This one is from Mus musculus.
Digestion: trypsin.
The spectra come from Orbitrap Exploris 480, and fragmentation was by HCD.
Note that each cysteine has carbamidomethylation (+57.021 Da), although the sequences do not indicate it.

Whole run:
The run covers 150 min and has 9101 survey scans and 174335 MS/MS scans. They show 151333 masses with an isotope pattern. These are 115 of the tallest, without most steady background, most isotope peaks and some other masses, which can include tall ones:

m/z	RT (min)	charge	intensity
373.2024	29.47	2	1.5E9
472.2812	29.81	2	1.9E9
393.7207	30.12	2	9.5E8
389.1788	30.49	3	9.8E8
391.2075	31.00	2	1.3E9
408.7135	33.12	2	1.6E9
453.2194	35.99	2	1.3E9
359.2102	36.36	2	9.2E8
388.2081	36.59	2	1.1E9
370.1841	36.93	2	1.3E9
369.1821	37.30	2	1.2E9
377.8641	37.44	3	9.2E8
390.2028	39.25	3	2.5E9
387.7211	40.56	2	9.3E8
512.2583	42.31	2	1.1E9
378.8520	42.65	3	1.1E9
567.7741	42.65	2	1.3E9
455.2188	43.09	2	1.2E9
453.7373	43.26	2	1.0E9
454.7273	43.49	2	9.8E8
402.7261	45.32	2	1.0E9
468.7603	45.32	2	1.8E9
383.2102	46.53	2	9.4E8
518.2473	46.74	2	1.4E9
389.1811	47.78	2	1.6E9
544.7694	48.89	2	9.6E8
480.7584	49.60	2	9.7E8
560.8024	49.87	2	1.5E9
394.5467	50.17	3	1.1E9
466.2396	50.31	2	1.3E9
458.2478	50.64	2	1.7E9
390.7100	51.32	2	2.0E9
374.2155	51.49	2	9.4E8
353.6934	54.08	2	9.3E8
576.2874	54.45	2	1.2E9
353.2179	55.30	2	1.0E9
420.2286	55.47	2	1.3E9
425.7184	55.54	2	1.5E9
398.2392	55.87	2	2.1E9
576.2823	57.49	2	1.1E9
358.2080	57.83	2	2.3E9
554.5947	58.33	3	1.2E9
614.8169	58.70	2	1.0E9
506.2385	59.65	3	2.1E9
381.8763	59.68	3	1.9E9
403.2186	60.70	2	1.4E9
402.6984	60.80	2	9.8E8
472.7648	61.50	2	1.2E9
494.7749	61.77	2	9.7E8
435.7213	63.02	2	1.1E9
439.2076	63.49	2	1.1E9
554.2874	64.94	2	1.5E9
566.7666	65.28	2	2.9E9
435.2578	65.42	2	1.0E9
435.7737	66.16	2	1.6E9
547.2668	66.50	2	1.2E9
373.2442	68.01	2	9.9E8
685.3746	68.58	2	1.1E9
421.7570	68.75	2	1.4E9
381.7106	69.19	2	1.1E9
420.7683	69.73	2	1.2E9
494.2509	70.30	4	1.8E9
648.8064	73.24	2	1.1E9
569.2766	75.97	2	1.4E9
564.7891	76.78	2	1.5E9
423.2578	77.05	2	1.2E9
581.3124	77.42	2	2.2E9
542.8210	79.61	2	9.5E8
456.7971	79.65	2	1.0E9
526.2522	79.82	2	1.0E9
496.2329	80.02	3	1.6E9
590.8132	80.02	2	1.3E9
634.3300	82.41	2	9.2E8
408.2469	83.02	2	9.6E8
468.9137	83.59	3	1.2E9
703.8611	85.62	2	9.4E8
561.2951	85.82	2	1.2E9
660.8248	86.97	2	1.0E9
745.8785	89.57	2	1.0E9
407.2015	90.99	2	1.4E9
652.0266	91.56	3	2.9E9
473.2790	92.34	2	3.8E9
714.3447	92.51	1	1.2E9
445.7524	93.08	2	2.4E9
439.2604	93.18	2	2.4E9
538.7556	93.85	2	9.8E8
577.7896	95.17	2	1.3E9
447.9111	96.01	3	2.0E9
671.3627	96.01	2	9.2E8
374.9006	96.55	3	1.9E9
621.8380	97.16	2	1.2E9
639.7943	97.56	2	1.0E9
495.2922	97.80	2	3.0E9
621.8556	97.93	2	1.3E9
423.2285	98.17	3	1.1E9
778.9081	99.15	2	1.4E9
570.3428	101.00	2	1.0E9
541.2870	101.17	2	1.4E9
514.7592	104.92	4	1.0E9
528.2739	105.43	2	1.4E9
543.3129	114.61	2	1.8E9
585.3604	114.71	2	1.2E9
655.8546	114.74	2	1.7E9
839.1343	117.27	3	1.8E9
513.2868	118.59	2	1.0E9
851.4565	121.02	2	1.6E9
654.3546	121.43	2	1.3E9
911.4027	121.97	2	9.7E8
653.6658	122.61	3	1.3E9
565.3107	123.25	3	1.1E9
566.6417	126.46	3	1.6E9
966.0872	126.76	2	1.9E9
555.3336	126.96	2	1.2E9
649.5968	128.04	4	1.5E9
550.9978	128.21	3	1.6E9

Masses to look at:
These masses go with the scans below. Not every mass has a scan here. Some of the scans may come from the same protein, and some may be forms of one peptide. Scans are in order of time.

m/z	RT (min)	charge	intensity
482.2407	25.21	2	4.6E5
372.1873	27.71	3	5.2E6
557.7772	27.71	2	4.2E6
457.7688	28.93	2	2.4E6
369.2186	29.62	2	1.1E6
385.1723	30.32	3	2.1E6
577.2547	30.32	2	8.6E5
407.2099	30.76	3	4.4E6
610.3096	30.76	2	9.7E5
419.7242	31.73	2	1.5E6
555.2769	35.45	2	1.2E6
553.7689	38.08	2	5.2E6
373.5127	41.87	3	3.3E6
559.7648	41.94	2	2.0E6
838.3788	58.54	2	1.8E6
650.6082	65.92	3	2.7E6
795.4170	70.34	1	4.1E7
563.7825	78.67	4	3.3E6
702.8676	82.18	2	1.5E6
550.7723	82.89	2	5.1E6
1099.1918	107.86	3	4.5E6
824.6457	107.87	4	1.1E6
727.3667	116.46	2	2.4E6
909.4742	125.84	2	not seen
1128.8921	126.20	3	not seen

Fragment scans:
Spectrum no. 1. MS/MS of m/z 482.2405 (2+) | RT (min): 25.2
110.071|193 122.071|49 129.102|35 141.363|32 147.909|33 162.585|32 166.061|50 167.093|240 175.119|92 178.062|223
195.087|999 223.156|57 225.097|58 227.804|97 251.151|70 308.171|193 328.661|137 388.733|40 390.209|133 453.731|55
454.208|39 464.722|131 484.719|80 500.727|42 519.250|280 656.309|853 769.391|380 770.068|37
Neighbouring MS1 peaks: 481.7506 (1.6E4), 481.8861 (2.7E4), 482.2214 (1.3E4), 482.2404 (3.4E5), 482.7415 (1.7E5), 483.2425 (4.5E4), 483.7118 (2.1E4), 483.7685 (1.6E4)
Best candidate: GHIHESQR
Confidence: 99%
Could also be: nothing close
Source protein: Caskin-2 (Caskin2, Q8VHK1)
Peak identities: 110.071: imm H, 167.093: a2, 175.119: y1, 195.087: b2, 223.156: internal HI-CO, 251.151: internal HI, 308.171: b3, 328.661: y5^2, 390.209: y3, 453.731: y7^2, 519.250: y4, 656.309: y5, 769.391: y6

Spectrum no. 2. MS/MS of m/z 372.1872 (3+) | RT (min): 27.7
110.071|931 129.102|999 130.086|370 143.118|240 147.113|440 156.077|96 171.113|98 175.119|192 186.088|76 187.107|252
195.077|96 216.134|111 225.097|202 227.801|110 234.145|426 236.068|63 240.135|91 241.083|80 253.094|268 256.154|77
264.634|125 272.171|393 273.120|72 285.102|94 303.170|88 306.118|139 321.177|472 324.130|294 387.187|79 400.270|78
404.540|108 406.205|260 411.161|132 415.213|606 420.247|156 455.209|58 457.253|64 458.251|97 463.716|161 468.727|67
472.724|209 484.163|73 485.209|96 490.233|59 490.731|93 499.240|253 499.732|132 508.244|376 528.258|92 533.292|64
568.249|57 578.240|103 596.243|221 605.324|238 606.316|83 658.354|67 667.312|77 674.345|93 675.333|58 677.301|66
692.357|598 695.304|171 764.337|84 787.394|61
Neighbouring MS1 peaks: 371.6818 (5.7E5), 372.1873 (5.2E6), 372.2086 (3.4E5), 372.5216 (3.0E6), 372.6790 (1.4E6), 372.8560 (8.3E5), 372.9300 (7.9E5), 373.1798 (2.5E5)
Best candidate: VADHSGQVSSK
Confidence: 99%
Could also be: nothing close
Source protein: COMM domain-containing protein 6 (Commd6, Q3V4B5)
Peak identities: 110.071: imm H, 129.102: y1-H2O, 130.086: y1-NH3, 143.118: a2, 147.113: y1, 171.113: b2, 186.088: internal GQ, 187.107: internal VS, 216.134: y2-H2O, 225.097: internal HS, 234.145: y2, 253.094: internal DH, 273.120: internal SGQ, 303.170: y6^2, 321.177: y3, 324.130: internal ADH, 406.205: y8-H2O^2, 411.161: internal ADHS, 415.213: y8^2, 420.247: y4, 463.716: y9-H2O^2, 472.724: y9^2, 499.240: y10-H2O^2, 499.732: y10-NH3^2, 508.244: y10^2, 605.324: y6, 667.312: a7, 674.345: y7-H2O, 675.333: y7-NH3, 677.301: b7-H2O, 692.357: y7, 695.304: b7

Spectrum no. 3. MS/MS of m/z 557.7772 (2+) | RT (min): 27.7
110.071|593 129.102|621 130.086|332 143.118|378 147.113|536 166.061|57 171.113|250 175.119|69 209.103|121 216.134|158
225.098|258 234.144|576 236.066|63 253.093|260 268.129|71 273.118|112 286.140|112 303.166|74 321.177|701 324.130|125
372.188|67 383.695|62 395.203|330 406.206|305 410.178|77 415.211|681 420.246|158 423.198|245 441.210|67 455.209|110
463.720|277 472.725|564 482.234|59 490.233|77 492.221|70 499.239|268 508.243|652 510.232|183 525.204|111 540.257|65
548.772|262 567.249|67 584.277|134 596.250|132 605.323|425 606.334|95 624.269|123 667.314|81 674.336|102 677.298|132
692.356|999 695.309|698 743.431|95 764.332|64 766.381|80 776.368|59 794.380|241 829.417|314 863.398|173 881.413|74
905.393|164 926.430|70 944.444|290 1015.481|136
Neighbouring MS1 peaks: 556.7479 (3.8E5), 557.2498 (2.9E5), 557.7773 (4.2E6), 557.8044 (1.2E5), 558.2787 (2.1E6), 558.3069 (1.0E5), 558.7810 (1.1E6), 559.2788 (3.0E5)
Same neutral mass as scan 2, in a different charge state and at about the same time. The peaks in common include scan 2's y3, y4, y6, y6^2, y7, y8^2, y9^2 and y10^2.
Best candidate: VADHSGQVSSK
Confidence: 99%
Could also be: nothing close
Source protein: COMM domain-containing protein 6 (Commd6, Q3V4B5)
Peak identities: 110.071: imm H, 129.102: y1-H2O, 130.086: y1-NH3, 143.118: a2, 147.113: y1, 171.113: b2, 216.134: y2-H2O, 225.098: internal HS, 234.144: y2, 253.093: internal DH, 268.129: b3-H2O, 273.118: internal SGQ, 286.140: b3, 303.166: y6^2, 321.177: y3, 324.130: internal ADH, 372.188: internal SGQV, 395.203: a4, 406.206: y8-H2O^2, 410.178: internal HSGQ, 415.211: y8^2, 420.246: y4, 423.198: b4, 441.210: b9^2, 463.720: y9-H2O^2, 472.725: y9^2, 482.234: a5, 492.221: b5-H2O, 499.239: y10-H2O^2, 508.243: y10^2, 510.232: b5, 548.772: prec-H2O^2, 567.249: b6, 605.323: y6, 667.314: a7, 677.298: b7-H2O, 692.356: y7, 695.309: b7, 766.381: a8, 776.368: b8-H2O, 794.380: b8, 829.417: y8, 863.398: b9-H2O, 881.413: b9, 926.430: y9-H2O, 944.444: y9, 1015.481: y10

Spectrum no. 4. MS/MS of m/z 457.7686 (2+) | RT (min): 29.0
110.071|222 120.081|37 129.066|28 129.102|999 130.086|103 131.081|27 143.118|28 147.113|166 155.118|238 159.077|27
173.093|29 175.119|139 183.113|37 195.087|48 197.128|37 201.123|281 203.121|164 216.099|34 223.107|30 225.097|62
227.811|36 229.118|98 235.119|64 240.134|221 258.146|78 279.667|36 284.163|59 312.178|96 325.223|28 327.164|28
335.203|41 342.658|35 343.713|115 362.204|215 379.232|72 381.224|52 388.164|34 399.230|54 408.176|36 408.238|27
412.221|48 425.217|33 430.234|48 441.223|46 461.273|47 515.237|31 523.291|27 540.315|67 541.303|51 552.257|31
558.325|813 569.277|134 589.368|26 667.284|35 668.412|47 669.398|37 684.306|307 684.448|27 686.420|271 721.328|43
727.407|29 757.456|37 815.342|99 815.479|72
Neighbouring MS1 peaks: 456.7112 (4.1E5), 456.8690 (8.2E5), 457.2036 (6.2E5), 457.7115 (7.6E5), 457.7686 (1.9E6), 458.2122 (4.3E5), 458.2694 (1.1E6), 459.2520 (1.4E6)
Best candidate: VEKPVSQK
Confidence: 99%
Could also be: nothing close
Source protein: Probable RNA-binding protein 19 (Rbm19, Q8R3C6)
Peak identities: 129.102: y1-H2O, 130.086: y1-NH3, 147.113: y1, 197.128: internal PV, 201.123: a2, 216.099: internal SQ, 229.118: b2, 258.146: y2-NH3, 279.667: y5^2, 284.163: internal PVS, 312.178: b6-NH3^2, 325.223: internal KPV, 335.203: y6-NH3^2, 343.713: y6^2, 362.204: y3, 399.230: y7-H2O^2, 408.238: y7^2, 412.221: internal PVSQ, 461.273: y4, 540.315: y5-H2O, 541.303: y5-NH3, 558.325: y5, 668.412: y6-H2O, 669.398: y6-NH3, 686.420: y6

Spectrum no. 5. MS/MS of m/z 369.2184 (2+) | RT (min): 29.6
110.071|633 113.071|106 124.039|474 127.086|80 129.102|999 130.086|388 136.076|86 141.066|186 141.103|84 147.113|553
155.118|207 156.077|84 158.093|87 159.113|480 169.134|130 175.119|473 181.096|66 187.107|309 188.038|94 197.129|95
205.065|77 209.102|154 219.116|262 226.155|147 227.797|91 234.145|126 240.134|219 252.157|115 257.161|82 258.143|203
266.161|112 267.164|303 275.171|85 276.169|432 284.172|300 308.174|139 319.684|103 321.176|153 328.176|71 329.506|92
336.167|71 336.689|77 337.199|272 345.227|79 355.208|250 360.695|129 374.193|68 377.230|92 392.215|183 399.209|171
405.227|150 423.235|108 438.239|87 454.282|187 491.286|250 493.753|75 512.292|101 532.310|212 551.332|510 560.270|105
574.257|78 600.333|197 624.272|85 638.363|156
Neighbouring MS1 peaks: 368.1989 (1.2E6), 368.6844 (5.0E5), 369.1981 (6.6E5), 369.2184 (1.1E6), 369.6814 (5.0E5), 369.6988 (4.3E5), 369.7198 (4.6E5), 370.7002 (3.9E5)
Best candidate: VSPVAHK
Confidence: 99%
Could also be: nothing close
Source protein: TBC1 domain family member 10A (Tbc1d10a, P58802)
Peak identities: 110.071: imm H, 129.102: y1-H2O, 130.086: y1-NH3, 147.113: y1, 159.113: a2, 187.107: b2, 266.161: y2-H2O, 276.169: y5^2, 284.172: y2, 308.174: internal VAH, 319.684: y6^2, 337.199: y3-H2O, 355.208: y3, 405.227: internal PVAH, 454.282: y4, 551.332: y5, 638.363: y6

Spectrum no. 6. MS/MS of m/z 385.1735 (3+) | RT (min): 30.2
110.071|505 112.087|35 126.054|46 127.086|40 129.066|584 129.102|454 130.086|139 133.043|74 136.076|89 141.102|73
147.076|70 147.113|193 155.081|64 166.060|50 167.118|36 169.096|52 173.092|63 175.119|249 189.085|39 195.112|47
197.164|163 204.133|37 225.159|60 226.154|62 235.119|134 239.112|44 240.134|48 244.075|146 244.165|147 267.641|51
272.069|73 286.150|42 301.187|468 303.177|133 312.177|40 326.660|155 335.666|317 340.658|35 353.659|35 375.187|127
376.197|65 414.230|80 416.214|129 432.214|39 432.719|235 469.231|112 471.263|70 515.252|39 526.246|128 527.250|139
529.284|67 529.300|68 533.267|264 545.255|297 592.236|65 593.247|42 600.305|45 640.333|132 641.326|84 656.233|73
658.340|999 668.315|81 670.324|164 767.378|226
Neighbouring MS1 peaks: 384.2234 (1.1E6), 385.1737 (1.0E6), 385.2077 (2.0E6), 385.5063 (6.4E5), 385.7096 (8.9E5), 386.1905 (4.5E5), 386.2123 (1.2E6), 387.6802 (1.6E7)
Best candidate: ECPPHTEQR
Confidence: 99%
Could also be: nothing close
Source protein: COP9 signalosome complex subunit 7b (Cops7b, Q8BV13)
Peak identities: 110.071: imm H, 112.087: imm R-NH3, 133.043: imm C(cam), 175.119: y1, 272.069: b2-H2O, 286.150: y2-NH3, 303.177: y2, 326.660: y5-H2O^2, 335.666: y5^2, 375.187: y6-H2O^2, 432.719: y7^2, 515.252: y4-H2O, 533.267: y4, 670.324: y5, 767.378: y6

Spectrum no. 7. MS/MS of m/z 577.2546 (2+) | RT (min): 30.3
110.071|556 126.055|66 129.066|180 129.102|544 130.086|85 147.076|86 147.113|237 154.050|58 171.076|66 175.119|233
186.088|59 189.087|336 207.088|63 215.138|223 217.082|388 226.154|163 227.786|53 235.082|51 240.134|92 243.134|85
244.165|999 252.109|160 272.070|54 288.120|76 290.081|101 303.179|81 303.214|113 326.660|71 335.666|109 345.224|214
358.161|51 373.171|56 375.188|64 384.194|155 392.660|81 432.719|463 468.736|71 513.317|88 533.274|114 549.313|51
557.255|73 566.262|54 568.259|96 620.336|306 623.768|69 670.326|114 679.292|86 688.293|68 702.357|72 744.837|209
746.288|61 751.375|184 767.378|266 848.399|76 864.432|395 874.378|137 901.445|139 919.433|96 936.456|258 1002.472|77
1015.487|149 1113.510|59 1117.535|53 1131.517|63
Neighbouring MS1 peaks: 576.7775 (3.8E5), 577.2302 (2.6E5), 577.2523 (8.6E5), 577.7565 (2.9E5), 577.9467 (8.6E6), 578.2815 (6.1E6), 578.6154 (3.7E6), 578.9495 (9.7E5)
The same neutral mass as scan 6, in a different charge state and at about the same time. Shared peaks include that scan's y1, y2, y4, y5, y5^2, y6 and y7^2.
Best candidate: ECPPHTEQR
Confidence: 99%
Could also be: nothing close
Source protein: COP9 signalosome complex subunit 7b (Cops7b, Q8BV13)
Peak identities: 110.071: imm H, 175.119: y1, 272.070: b2-H2O, 290.081: b2, 303.179: y2, 326.660: y5-H2O^2, 335.666: y5^2, 375.188: y6-H2O^2, 384.194: y6^2, 432.719: y7^2, 533.274: y4, 670.326: y5, 767.378: y6, 864.432: y7

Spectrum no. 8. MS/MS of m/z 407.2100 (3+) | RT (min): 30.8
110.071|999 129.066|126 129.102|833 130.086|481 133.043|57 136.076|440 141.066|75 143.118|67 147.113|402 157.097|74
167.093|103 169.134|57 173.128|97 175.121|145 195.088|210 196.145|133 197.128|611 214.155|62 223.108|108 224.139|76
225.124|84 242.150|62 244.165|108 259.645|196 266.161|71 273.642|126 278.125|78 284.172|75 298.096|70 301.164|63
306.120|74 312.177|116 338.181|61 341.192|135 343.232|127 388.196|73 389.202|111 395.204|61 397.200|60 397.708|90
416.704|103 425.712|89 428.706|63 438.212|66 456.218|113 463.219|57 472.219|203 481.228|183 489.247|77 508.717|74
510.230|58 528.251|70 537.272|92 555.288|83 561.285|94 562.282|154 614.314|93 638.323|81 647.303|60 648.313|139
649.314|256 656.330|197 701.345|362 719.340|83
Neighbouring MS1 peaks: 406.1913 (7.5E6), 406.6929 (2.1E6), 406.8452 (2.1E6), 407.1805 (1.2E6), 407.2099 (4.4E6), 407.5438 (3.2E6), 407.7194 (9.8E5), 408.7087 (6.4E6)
Best candidate: QLQGHTVDGHK
Confidence: 99%
Could also be: nothing close
Source protein: Probable RNA-binding protein 19 (Rbm19, Q8R3C6)
Peak identities: 110.071: imm H, 129.102: y1-H2O, 130.086: y1-NH3, 147.113: y1, 214.155: a2, 224.139: b2-H2O, 225.124: b2-NH3, 242.150: b2, 266.161: y2-H2O, 273.642: b5-H2O^2, 284.172: y2, 338.181: internal HTV, 341.192: y3, 388.196: y7-H2O^2, 395.204: internal GHTV, 397.200: y7^2, 416.704: y8-H2O^2, 425.712: y8^2, 438.212: y4-H2O, 456.218: y4, 481.228: y9-NH3^2, 528.251: b10-H2O^2, 537.272: y5-H2O, 555.288: y5, 638.323: y6-H2O, 648.313: b6-NH3, 656.330: y6

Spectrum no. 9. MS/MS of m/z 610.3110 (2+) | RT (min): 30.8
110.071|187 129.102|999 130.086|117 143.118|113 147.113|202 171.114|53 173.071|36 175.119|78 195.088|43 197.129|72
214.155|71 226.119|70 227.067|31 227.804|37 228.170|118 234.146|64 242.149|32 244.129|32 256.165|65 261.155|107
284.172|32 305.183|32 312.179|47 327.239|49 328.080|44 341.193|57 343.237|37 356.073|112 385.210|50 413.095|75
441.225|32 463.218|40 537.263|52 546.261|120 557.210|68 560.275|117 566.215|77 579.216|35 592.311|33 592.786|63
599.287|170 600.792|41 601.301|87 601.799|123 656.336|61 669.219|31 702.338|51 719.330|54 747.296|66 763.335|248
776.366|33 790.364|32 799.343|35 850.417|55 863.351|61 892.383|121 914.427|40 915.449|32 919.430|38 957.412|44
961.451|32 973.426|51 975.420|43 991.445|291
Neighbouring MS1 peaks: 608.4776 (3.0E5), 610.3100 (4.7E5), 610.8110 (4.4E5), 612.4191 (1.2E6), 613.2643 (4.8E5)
Same neutral mass as scan 8, in a different charge state and at about the same time. The peaks in common include scan 8's b2, y1, y2, y3 and y6.
Best candidate: QLQGHTVDGHK
Confidence: 99%
Could also be: nothing close
Source protein: Probable RNA-binding protein 19 (Rbm19, Q8R3C6)
Peak identities: 110.071: imm H, 129.102: y1-H2O, 130.086: y1-NH3, 147.113: y1, 214.155: a2, 242.149: b2, 284.172: y2, 341.193: y3, 537.263: b10^2, 601.799: prec-NH3^2, 656.336: y6, 776.366: y7-NH3, 850.417: y8, 919.430: b9-NH3, 961.451: y9-NH3

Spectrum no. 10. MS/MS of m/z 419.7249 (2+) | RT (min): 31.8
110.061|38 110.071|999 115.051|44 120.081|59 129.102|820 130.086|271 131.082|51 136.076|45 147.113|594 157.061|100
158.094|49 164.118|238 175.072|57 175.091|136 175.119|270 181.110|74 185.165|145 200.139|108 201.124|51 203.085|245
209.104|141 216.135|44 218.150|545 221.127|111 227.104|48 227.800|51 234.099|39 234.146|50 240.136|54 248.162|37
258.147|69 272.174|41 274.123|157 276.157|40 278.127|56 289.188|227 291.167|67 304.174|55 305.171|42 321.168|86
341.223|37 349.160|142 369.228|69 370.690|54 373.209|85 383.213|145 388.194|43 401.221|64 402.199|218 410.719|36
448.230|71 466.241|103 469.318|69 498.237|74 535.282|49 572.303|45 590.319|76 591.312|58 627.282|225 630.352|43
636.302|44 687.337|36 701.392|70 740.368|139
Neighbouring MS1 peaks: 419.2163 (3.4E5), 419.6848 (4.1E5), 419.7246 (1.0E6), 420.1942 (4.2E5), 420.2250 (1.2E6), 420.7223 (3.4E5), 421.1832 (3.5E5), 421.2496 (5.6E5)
Best candidate: HALGSPEK
Confidence: 99%
Could also be: nothing close
Source protein: TBC1 domain family member 10A (Tbc1d10a, P58802)
Peak identities: 110.071: imm H, 129.102: y1-H2O, 130.086: y1-NH3, 147.113: y1, 181.110: a2, 209.104: b2, 258.147: y2-H2O, 276.157: y2, 304.174: b3-H2O, 373.209: y3, 410.719: prec-H2O^2, 448.230: b5-H2O, 466.241: b5, 630.352: y6, 701.392: y7

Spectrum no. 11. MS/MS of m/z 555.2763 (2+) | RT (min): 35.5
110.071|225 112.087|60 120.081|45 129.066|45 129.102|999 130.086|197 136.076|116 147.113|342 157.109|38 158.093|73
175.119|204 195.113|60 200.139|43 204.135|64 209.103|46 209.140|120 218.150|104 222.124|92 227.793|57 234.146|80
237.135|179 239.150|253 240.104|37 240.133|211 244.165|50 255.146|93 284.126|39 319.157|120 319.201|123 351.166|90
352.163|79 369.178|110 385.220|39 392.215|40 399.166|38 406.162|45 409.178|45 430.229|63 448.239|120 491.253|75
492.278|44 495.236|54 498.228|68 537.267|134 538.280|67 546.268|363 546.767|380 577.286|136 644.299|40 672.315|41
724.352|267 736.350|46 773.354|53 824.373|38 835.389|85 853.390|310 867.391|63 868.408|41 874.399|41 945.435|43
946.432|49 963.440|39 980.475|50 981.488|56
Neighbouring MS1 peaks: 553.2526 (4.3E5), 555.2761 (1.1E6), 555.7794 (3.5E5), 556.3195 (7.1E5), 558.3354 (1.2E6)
Best candidate: QKEFEETAK
Confidence: 99%
Could also be: nothing close
Source protein: Baculoviral IAP repeat-containing protein 5 (Birc5, O70201)
Peak identities: 120.081: imm F, 129.102: y1-H2O, 130.086: y1-NH3, 147.113: y1, 200.139: y2-H2O, 218.150: y2, 239.150: b2-H2O, 240.133: b2-NH3, 319.201: y3, 369.178: b3-NH3, 406.162: internal EFE, 430.229: y4-H2O, 448.239: y4, 491.253: y8^2, 546.268: prec-H2O^2, 546.767: prec-NH3^2, 577.286: y5, 644.299: b5-H2O, 724.352: y6, 773.354: b6-H2O, 835.389: y7-H2O, 853.390: y7, 874.399: b7-H2O, 945.435: b8-H2O, 946.432: b8-H2O+i, 963.440: b8, 981.488: y8

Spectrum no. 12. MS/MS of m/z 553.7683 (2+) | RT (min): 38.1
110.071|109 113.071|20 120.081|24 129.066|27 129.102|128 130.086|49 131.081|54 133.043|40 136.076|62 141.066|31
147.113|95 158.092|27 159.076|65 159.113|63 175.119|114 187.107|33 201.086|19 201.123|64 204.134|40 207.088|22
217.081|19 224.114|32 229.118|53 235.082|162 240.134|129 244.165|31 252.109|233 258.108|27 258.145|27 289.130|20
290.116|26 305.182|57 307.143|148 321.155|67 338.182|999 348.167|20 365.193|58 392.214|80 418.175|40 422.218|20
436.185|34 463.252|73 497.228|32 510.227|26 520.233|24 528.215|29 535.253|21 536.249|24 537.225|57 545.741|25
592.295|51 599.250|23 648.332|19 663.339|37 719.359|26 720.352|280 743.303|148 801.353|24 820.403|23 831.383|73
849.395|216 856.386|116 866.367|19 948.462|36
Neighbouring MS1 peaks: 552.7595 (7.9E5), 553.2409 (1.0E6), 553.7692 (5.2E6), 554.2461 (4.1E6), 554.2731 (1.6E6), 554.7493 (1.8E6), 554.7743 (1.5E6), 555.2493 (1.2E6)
Best candidate: ASVEGAEASTGK
Confidence: 99%
Could also be: nothing close
Source protein: Probable RNA-binding protein 19 (Rbm19, Q8R3C6)
Peak identities: 129.102: y1-H2O, 130.086: y1-NH3, 131.081: a2, 141.066: b2-H2O, 147.113: y1, 159.076: b2, 187.107: y2-NH3, 204.134: y2, 240.134: b3-H2O, 258.108: internal EGA, 258.145: b3, 305.182: y3, 392.214: y4, 463.252: y5, 592.295: y6, 720.352: y8, 831.383: y9-H2O, 849.395: y9, 948.462: y10
Likely also present: NHLGSYECK, 2+, precursor 554.25. Ions: 252.109: b2, 307.143: y2, 365.193: b3, 436.185: y3, 599.250: y4, 743.303: y6, 801.353: b7, 856.386: y7

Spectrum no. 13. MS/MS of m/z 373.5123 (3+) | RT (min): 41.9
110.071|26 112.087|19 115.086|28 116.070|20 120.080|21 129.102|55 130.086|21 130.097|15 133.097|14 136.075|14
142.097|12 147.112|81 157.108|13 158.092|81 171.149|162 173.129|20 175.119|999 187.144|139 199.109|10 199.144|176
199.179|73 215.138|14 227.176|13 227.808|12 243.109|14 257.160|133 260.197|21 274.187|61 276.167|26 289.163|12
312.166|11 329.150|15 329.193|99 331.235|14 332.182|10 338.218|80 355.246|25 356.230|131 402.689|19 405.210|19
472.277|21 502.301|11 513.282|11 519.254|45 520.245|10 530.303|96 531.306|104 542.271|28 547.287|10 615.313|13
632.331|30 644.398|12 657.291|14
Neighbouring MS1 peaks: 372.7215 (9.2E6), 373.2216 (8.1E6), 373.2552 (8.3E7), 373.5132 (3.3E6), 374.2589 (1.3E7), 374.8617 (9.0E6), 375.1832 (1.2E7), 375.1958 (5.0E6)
Best candidate: SQVFDHETR
Confidence: 99%
Could also be: nothing close
Source protein: Probable RNA-binding protein 19 (Rbm19, Q8R3C6)
Peak identities: 110.071: imm H, 112.087: imm R-NH3, 120.080: imm F, 157.108: y1-H2O, 158.092: y1-NH3, 175.119: y1, 276.167: y2, 329.150: y5^2, 402.689: y6^2, 405.210: y3, 542.271: y4, 657.291: y5

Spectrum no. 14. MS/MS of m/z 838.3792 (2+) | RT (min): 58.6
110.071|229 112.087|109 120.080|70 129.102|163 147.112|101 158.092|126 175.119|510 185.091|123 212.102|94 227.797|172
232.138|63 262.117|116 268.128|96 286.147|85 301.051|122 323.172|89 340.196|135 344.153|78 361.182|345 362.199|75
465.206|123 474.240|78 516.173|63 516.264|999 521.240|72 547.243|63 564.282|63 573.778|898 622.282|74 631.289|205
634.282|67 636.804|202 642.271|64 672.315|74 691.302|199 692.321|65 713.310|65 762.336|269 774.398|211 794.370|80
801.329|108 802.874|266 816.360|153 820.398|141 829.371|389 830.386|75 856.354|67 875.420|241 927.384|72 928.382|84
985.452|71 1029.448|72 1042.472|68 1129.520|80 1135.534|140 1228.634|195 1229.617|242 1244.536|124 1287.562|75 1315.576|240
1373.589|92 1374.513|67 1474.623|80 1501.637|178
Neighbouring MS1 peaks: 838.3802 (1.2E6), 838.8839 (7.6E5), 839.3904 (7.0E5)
Best candidate: [Acetyl]-AATEDDRLAGSGEGER
Confidence: 99%
Could also be: nothing close
Source protein: Geranylgeranyl transferase type-1 subunit beta (Pggt1b, B2RU91)
Peak identities: 112.087: imm R-NH3, 158.092: y1-NH3, 175.119: y1, 185.091: b2, 268.128: b3-H2O, 286.147: y2-H2O, 344.153: y3-NH3, 361.182: y3, 516.264: y10^2, 547.243: y5, 573.778: y11^2, 622.282: y12-H2O^2, 631.289: y12^2, 634.282: y6, 691.302: y7, 762.336: y8, 801.329: b7, 829.371: prec-H2O^2, 875.420: y9, 985.452: b9, 1042.472: b10, 1129.520: b11, 1244.536: y12-NH3, 1315.576: b13, 1373.589: y13-NH3, 1474.623: y14-NH3, 1501.637: b15

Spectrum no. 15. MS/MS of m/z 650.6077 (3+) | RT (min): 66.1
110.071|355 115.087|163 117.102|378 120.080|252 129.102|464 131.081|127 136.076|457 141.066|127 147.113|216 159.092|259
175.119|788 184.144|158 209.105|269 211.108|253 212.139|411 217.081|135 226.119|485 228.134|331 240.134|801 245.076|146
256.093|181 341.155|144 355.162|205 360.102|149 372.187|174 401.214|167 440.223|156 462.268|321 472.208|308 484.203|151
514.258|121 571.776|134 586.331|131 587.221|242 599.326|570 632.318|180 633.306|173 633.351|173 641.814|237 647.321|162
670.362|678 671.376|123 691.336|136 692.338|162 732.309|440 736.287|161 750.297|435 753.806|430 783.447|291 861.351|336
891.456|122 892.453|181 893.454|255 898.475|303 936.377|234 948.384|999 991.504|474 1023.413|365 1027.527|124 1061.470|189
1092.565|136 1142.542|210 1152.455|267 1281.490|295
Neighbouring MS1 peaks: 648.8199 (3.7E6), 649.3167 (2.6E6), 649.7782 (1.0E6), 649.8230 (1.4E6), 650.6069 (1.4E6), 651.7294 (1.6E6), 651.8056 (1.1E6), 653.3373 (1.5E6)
Best candidate: VQSEPQEESWYDCHR
Confidence: 99%
Could also be: nothing close
Source protein: Probable ATP-dependent RNA helicase DDX20 (Ddx20, Q9JJY4)
Peak identities: 110.071: imm H, 136.076: imm Y, 159.092: imm W, 175.119: y1, 211.108: b2-NH3, 228.134: b2, 355.162: internal EPQ, 472.208: y3, 484.203: internal EPQE, 750.297: y5, 753.806: y11^2, 936.377: y6, 1023.413: y7, 1152.455: y8, 1281.490: y9

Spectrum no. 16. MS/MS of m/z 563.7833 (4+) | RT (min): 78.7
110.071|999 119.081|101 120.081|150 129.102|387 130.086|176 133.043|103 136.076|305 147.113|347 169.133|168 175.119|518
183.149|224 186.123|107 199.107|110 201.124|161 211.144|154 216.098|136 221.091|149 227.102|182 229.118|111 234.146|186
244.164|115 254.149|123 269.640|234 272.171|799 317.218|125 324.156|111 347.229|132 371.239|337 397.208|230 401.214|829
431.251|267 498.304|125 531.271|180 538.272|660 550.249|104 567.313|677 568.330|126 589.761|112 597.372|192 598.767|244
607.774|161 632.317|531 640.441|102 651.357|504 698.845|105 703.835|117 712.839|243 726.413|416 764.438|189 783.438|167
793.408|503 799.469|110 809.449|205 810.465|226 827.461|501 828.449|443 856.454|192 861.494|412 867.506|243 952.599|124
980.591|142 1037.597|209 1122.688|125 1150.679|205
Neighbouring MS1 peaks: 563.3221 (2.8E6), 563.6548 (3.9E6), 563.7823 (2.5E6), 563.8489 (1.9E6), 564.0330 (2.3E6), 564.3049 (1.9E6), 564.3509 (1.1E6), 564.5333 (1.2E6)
Best candidate: EAEHHCLLHSPIPVTCPVR
Confidence: 90%
Could also be: nothing close
Source protein: Palmitoyl-protein thioesterase ABHD10, mitochondrial (Abhd10, Q6PE15)
Peak identities: 110.071: imm H, 133.043: imm C(cam), 175.119: y1, 186.123: y3^2, 371.239: y3, 531.271: y4, 598.767: b10-H2O^2, 607.774: b10^2, 632.317: y5, 703.835: b12-H2O^2, 712.839: b12^2
Likely also present: LREVVETPLLHPER, 3+, precursor 563.32. Ions: 401.214: y3, 498.304: b4, 538.272: y4, 597.372: b5, 651.357: y5, 726.413: b6, 764.438: y6, 827.461: b7, 861.494: y7, 1037.597: b9, 1150.679: b10

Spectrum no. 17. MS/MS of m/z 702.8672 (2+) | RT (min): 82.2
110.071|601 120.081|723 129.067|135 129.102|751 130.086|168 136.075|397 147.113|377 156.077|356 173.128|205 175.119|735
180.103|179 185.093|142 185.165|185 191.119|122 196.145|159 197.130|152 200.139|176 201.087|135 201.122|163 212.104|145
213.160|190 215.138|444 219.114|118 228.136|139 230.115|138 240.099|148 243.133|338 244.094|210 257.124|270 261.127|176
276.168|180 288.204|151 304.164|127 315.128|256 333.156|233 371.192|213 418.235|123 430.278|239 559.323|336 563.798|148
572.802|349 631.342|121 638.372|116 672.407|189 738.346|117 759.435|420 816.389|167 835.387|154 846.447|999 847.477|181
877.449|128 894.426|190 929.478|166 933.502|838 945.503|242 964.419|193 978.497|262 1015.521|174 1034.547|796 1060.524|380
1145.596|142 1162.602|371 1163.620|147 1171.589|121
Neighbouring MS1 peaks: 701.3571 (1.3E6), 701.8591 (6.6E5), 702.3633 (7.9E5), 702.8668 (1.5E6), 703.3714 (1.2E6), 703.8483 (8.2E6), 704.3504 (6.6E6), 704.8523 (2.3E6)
Best candidate: LEQTSSSLEAALR
Confidence: 99%
Could also be: nothing close
Source protein: Caskin-2 (Caskin2, Q8VHK1)
Peak identities: 175.119: y1, 215.138: a2, 243.133: b2, 288.204: y2, 371.192: b3, 430.278: y4, 559.323: y5, 572.802: y11-H2O^2, 672.407: y6, 759.435: y7, 933.502: y9, 1034.547: y10, 1145.596: y11-NH3, 1162.602: y11

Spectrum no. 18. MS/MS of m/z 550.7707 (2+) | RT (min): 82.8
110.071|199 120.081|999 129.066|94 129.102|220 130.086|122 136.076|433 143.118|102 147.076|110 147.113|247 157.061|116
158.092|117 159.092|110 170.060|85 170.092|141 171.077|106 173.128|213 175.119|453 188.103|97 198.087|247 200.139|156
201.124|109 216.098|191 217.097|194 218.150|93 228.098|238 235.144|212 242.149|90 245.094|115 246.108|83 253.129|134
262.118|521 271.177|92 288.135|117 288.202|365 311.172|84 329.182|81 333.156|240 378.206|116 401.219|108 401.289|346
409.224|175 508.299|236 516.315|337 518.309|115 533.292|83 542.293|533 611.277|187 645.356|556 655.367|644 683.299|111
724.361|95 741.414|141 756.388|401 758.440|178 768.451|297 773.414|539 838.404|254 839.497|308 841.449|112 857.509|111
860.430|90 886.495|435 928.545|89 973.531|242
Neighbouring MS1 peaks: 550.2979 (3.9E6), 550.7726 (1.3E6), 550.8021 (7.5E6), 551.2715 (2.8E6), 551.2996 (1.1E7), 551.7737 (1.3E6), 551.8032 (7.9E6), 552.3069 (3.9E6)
Best candidate: VYNISDFSR
Confidence: 99%
Could also be: nothing close
Source protein: Acyl-CoA (8-3)-desaturase (Fads1, Q920L1)
Peak identities: 120.081: imm F, 136.076: imm Y, 158.092: y1-NH3, 175.119: y1, 235.144: a2, 611.277: y5, 724.361: y6, 838.404: y7

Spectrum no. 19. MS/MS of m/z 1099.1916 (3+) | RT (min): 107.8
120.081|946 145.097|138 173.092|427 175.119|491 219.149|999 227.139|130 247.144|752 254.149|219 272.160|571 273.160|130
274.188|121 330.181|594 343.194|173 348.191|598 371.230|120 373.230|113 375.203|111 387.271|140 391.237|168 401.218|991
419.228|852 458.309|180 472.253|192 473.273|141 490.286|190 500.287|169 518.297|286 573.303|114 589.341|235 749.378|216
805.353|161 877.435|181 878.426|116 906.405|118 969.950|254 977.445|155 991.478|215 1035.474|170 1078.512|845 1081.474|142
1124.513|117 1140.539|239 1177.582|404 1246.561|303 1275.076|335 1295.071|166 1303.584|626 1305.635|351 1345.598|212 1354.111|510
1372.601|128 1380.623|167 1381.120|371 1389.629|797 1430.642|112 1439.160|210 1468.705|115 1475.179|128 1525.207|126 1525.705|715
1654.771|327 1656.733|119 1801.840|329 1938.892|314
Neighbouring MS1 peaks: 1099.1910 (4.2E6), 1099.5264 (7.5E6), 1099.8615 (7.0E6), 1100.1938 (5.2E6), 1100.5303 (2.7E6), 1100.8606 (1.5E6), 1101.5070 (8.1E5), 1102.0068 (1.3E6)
Best candidate: FVTAVATGGPDNQVHFEGYQVSNQCMALVR
Confidence: 99%
Could also be: nothing close
Source protein: Nuclear protein localization protein 4 homolog (Nploc4, P60670)
Peak identities: 120.081: imm F, 145.097: internal TA-CO, 173.092: internal TA, 175.119: y1, 219.149: a2, 247.144: b2, 254.149: internal VTA-H2O, 272.160: internal VTA, 274.188: y2, 330.181: b3-H2O, 348.191: b3, 371.230: internal VTAV, 387.271: y3, 401.218: b4-H2O, 419.228: b4, 458.309: y4, 500.287: b5-H2O, 518.297: b5, 589.341: b6, 749.378: y6, 877.435: y7, 969.950: y16^2, 991.478: y8, 1078.512: y9, 1140.539: y19^2, 1177.582: y10, 1246.561: y21^2, 1275.076: y22^2, 1295.071: y23-NH3^2, 1303.584: y23^2, 1305.635: y11, 1345.598: b25-NH3^2, 1354.111: b25^2, 1380.623: y25-H2O^2, 1381.120: y25-NH3^2, 1389.629: y25^2, 1430.642: y26-NH3^2, 1439.160: y26^2, 1468.705: y12, 1525.207: y28^2, 1525.705: y13, 1654.771: y14, 1801.840: y15, 1938.892: y16

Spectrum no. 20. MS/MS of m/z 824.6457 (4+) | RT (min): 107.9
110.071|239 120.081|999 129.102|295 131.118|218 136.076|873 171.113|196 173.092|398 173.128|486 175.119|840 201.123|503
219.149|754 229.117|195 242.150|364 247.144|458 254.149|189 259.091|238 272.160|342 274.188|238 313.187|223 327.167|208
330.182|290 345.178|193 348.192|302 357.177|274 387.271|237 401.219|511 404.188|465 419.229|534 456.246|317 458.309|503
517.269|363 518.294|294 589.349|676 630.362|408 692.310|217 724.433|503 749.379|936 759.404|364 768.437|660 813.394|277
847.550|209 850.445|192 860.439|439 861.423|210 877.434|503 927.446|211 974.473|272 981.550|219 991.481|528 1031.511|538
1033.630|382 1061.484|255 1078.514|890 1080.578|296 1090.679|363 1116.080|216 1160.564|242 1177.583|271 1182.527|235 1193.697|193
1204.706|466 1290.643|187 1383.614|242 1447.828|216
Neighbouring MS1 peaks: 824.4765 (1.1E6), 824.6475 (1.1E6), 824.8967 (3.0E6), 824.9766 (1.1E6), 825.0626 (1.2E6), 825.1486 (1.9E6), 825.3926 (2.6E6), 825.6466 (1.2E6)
Same neutral mass as scan 19, in a different charge state and at about the same time. Shared peaks include that scan's y2, y3, y4, y6, y7, y8, y9 and y10.
Best candidate: FVTAVATGGPDNQVHFEGYQVSNQCMALVR
Confidence: 90%
Could also be: nothing close
Source protein: Nuclear protein localization protein 4 homolog (Nploc4, P60670)
Peak identities: 110.071: imm H, 120.081: imm F, 136.076: imm Y, 171.113: internal AV, 173.092: internal TA, 175.119: y1, 219.149: a2, 242.150: internal AVA, 247.144: b2, 254.149: internal VTA-H2O, 272.160: internal VTA, 274.188: y2, 330.182: b3-H2O, 348.192: b3, 387.271: y3, 401.219: b4-H2O, 419.229: b4, 458.309: y4, 518.294: b5, 589.349: y5, 749.379: y6, 877.434: y7, 991.481: y8, 1061.484: y9-NH3, 1078.514: y9, 1160.564: y10-NH3, 1177.583: y10
Likely also present: TVSGVNGPLVILDHVK, 2+, precursor 824.47. Ions: 201.123: b2, 345.178: b4, 724.433: y6, 1204.706: y11, 1447.828: y14

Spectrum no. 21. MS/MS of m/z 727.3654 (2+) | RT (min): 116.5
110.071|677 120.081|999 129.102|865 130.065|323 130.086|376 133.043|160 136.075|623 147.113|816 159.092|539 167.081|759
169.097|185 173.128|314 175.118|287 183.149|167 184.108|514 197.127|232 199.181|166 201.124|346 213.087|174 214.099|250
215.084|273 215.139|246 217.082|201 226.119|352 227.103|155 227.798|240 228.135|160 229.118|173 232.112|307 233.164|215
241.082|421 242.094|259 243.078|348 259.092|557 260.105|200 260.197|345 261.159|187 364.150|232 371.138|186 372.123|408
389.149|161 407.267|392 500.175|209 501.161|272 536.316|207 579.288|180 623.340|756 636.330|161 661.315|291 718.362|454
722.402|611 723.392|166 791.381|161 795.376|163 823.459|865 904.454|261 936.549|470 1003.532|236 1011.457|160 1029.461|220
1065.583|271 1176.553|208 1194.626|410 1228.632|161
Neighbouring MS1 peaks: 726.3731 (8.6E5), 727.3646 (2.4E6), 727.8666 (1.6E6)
Best candidate: QMEELTVSEFLK
Confidence: 99%
Could also be: nothing close
Source protein: Baculoviral IAP repeat-containing protein 5 (Birc5, O70201)
Peak identities: 120.081: imm F, 129.102: y1-H2O, 130.086: y1-NH3, 147.113: y1, 173.128: internal TV-CO, 197.127: internal LT-H2O, 201.124: internal TV, 215.139: internal LT, 217.082: internal SE, 232.112: a2, 233.164: internal FL-CO, 241.082: internal EE-H2O, 242.094: b2-H2O, 243.078: b2-NH3, 259.092: internal EE, 260.105: b2, 260.197: y2, 261.159: internal FL, 364.150: internal SEF, 371.138: b3-H2O, 372.123: b3-NH3, 389.149: b3, 407.267: y3, 500.175: b4-H2O, 501.161: b4-NH3, 536.316: y4, 623.340: y5, 718.362: prec-H2O^2, 722.402: y6, 823.459: y7, 936.549: y8, 1029.461: b9-H2O, 1065.583: y9, 1194.626: y10

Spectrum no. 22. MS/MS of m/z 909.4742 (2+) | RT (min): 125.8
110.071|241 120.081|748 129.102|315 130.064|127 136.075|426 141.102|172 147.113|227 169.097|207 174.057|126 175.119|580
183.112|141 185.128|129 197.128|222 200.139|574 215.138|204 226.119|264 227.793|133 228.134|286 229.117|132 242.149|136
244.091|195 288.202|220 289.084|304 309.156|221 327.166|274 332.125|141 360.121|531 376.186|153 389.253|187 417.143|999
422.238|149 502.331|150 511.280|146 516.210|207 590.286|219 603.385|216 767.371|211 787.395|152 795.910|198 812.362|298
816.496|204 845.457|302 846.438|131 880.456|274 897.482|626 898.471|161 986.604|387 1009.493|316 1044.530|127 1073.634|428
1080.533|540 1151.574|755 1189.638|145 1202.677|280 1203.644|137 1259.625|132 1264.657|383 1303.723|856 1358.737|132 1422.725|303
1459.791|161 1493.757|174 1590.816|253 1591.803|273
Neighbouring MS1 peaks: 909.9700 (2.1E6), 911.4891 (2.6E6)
Best candidate: NLPAGTLAAEIQETFSR
Confidence: 99%
Could also be: nothing close
Source protein: Probable RNA-binding protein 19 (Rbm19, Q8R3C6)
Peak identities: 120.081: imm F, 175.119: y1, 200.139: a2, 226.119: internal PAG, 228.134: b2, 327.166: internal PAGT, 767.371: y6, 787.395: y15-NH3^2, 795.910: y15^2, 880.456: y7, 1009.493: y8, 1080.533: y9, 1151.574: y10, 1264.657: y11, 1422.725: y13, 1493.757: y14, 1590.816: y15

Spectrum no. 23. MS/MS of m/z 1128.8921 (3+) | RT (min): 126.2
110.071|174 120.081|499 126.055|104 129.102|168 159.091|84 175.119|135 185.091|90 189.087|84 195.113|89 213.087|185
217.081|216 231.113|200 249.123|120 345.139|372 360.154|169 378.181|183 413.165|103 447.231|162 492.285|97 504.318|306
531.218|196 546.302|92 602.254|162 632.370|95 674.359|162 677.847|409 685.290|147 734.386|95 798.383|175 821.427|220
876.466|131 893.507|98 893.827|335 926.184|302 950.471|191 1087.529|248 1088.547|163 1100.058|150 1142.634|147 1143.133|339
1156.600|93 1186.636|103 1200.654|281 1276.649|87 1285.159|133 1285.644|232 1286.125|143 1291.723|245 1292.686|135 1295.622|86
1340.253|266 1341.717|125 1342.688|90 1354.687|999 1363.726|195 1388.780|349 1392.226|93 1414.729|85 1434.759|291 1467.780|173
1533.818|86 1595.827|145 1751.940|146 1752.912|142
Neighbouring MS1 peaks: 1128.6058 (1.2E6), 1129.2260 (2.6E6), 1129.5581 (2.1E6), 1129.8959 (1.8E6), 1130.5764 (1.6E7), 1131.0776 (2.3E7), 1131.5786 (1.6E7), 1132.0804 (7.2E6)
Best candidate: SEQWATIEQLCSTVGVQLPGLHEFGAVGGSAR
Confidence: 99%
Could also be: nothing close
Source protein: Nuclear protein localization protein 4 homolog (Nploc4, P60670)
Peak identities: 110.071: imm H, 120.081: imm F, 159.091: imm W, 175.119: y1, 189.087: a2, 217.081: b2, 345.139: b3, 447.231: y5, 531.218: b4, 546.302: y6, 602.254: b5, 674.359: y8, 677.847: y14^2, 685.290: b6-H2O, 734.386: y15^2, 798.383: b7-H2O, 821.427: y9, 876.466: y18^2, 950.471: y10, 1087.529: y11, 1100.058: y22^2, 1156.600: y23^2, 1276.649: y25-NH3^2, 1285.159: y25^2, 1354.687: y14, 1392.226: y27^2, 1467.780: y15, 1595.827: y16, 1751.940: y18

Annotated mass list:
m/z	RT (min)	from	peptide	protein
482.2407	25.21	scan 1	GHIHESQR	Caskin2
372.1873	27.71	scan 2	VADHSGQVSSK	Commd6
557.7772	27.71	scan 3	VADHSGQVSSK	Commd6
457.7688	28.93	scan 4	VEKPVSQK	Rbm19
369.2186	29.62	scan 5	VSPVAHK	Tbc1d10a
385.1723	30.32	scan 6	ECPPHTEQR	Cops7b
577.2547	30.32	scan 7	ECPPHTEQR	Cops7b
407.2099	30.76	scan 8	QLQGHTVDGHK	Rbm19
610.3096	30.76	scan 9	QLQGHTVDGHK	Rbm19
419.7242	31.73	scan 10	HALGSPEK	Tbc1d10a
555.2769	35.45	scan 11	QKEFEETAK	Birc5
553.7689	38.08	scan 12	ASVEGAEASTGK	Rbm19
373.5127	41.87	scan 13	SQVFDHETR	Rbm19
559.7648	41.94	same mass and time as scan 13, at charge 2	SQVFDHETR	Rbm19
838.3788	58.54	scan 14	[Acetyl]-AATEDDRLAGSGEGER	Pggt1b
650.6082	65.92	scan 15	VQSEPQEESWYDCHR	Ddx20
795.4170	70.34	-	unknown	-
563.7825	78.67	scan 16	EAEHHCLLHSPIPVTCPVR	Abhd10
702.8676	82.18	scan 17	LEQTSSSLEAALR	Caskin2
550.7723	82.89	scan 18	VYNISDFSR	Fads1
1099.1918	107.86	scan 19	FVTAVATGGPDNQVHFEGYQVSNQCMALVR	Nploc4
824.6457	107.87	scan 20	FVTAVATGGPDNQVHFEGYQVSNQCMALVR	Nploc4
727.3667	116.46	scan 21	QMEELTVSEFLK	Birc5
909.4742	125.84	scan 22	NLPAGTLAAEIQETFSR	Rbm19
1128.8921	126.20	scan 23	SEQWATIEQLCSTVGVQLPGLHEFGAVGGSAR	Nploc4

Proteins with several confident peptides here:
- Scans 1 and 17: 2 peptides of Caskin-2 (Caskin2, Q8VHK1). These scans cover residues 322-329 and 1147-1159 of its 1201 residues.
- Scans 4, 8, 9, 12, 13 and 22: 5 peptides of Probable RNA-binding protein 19 (Rbm19, Q8R3C6). These scans cover residues 280-287, 534-542, 590-606, 692-703 and 785-795 of its 952 residues.
- Scans 5 and 10: 2 peptides of TBC1 domain family member 10A (Tbc1d10a, P58802). These scans cover residues 252-258 and 313-320 of its 500 residues.
- Scans 11 and 21: 2 peptides of Baculoviral IAP repeat-containing protein 5 (Birc5, O70201). These scans cover residues 92-103 and 121-129 of its 140 residues.
- Scans 19, 20 and 23: 2 peptides of Nuclear protein localization protein 4 homolog (Nploc4, P60670). These scans cover residues 367-396 and 546-577 of its 608 residues.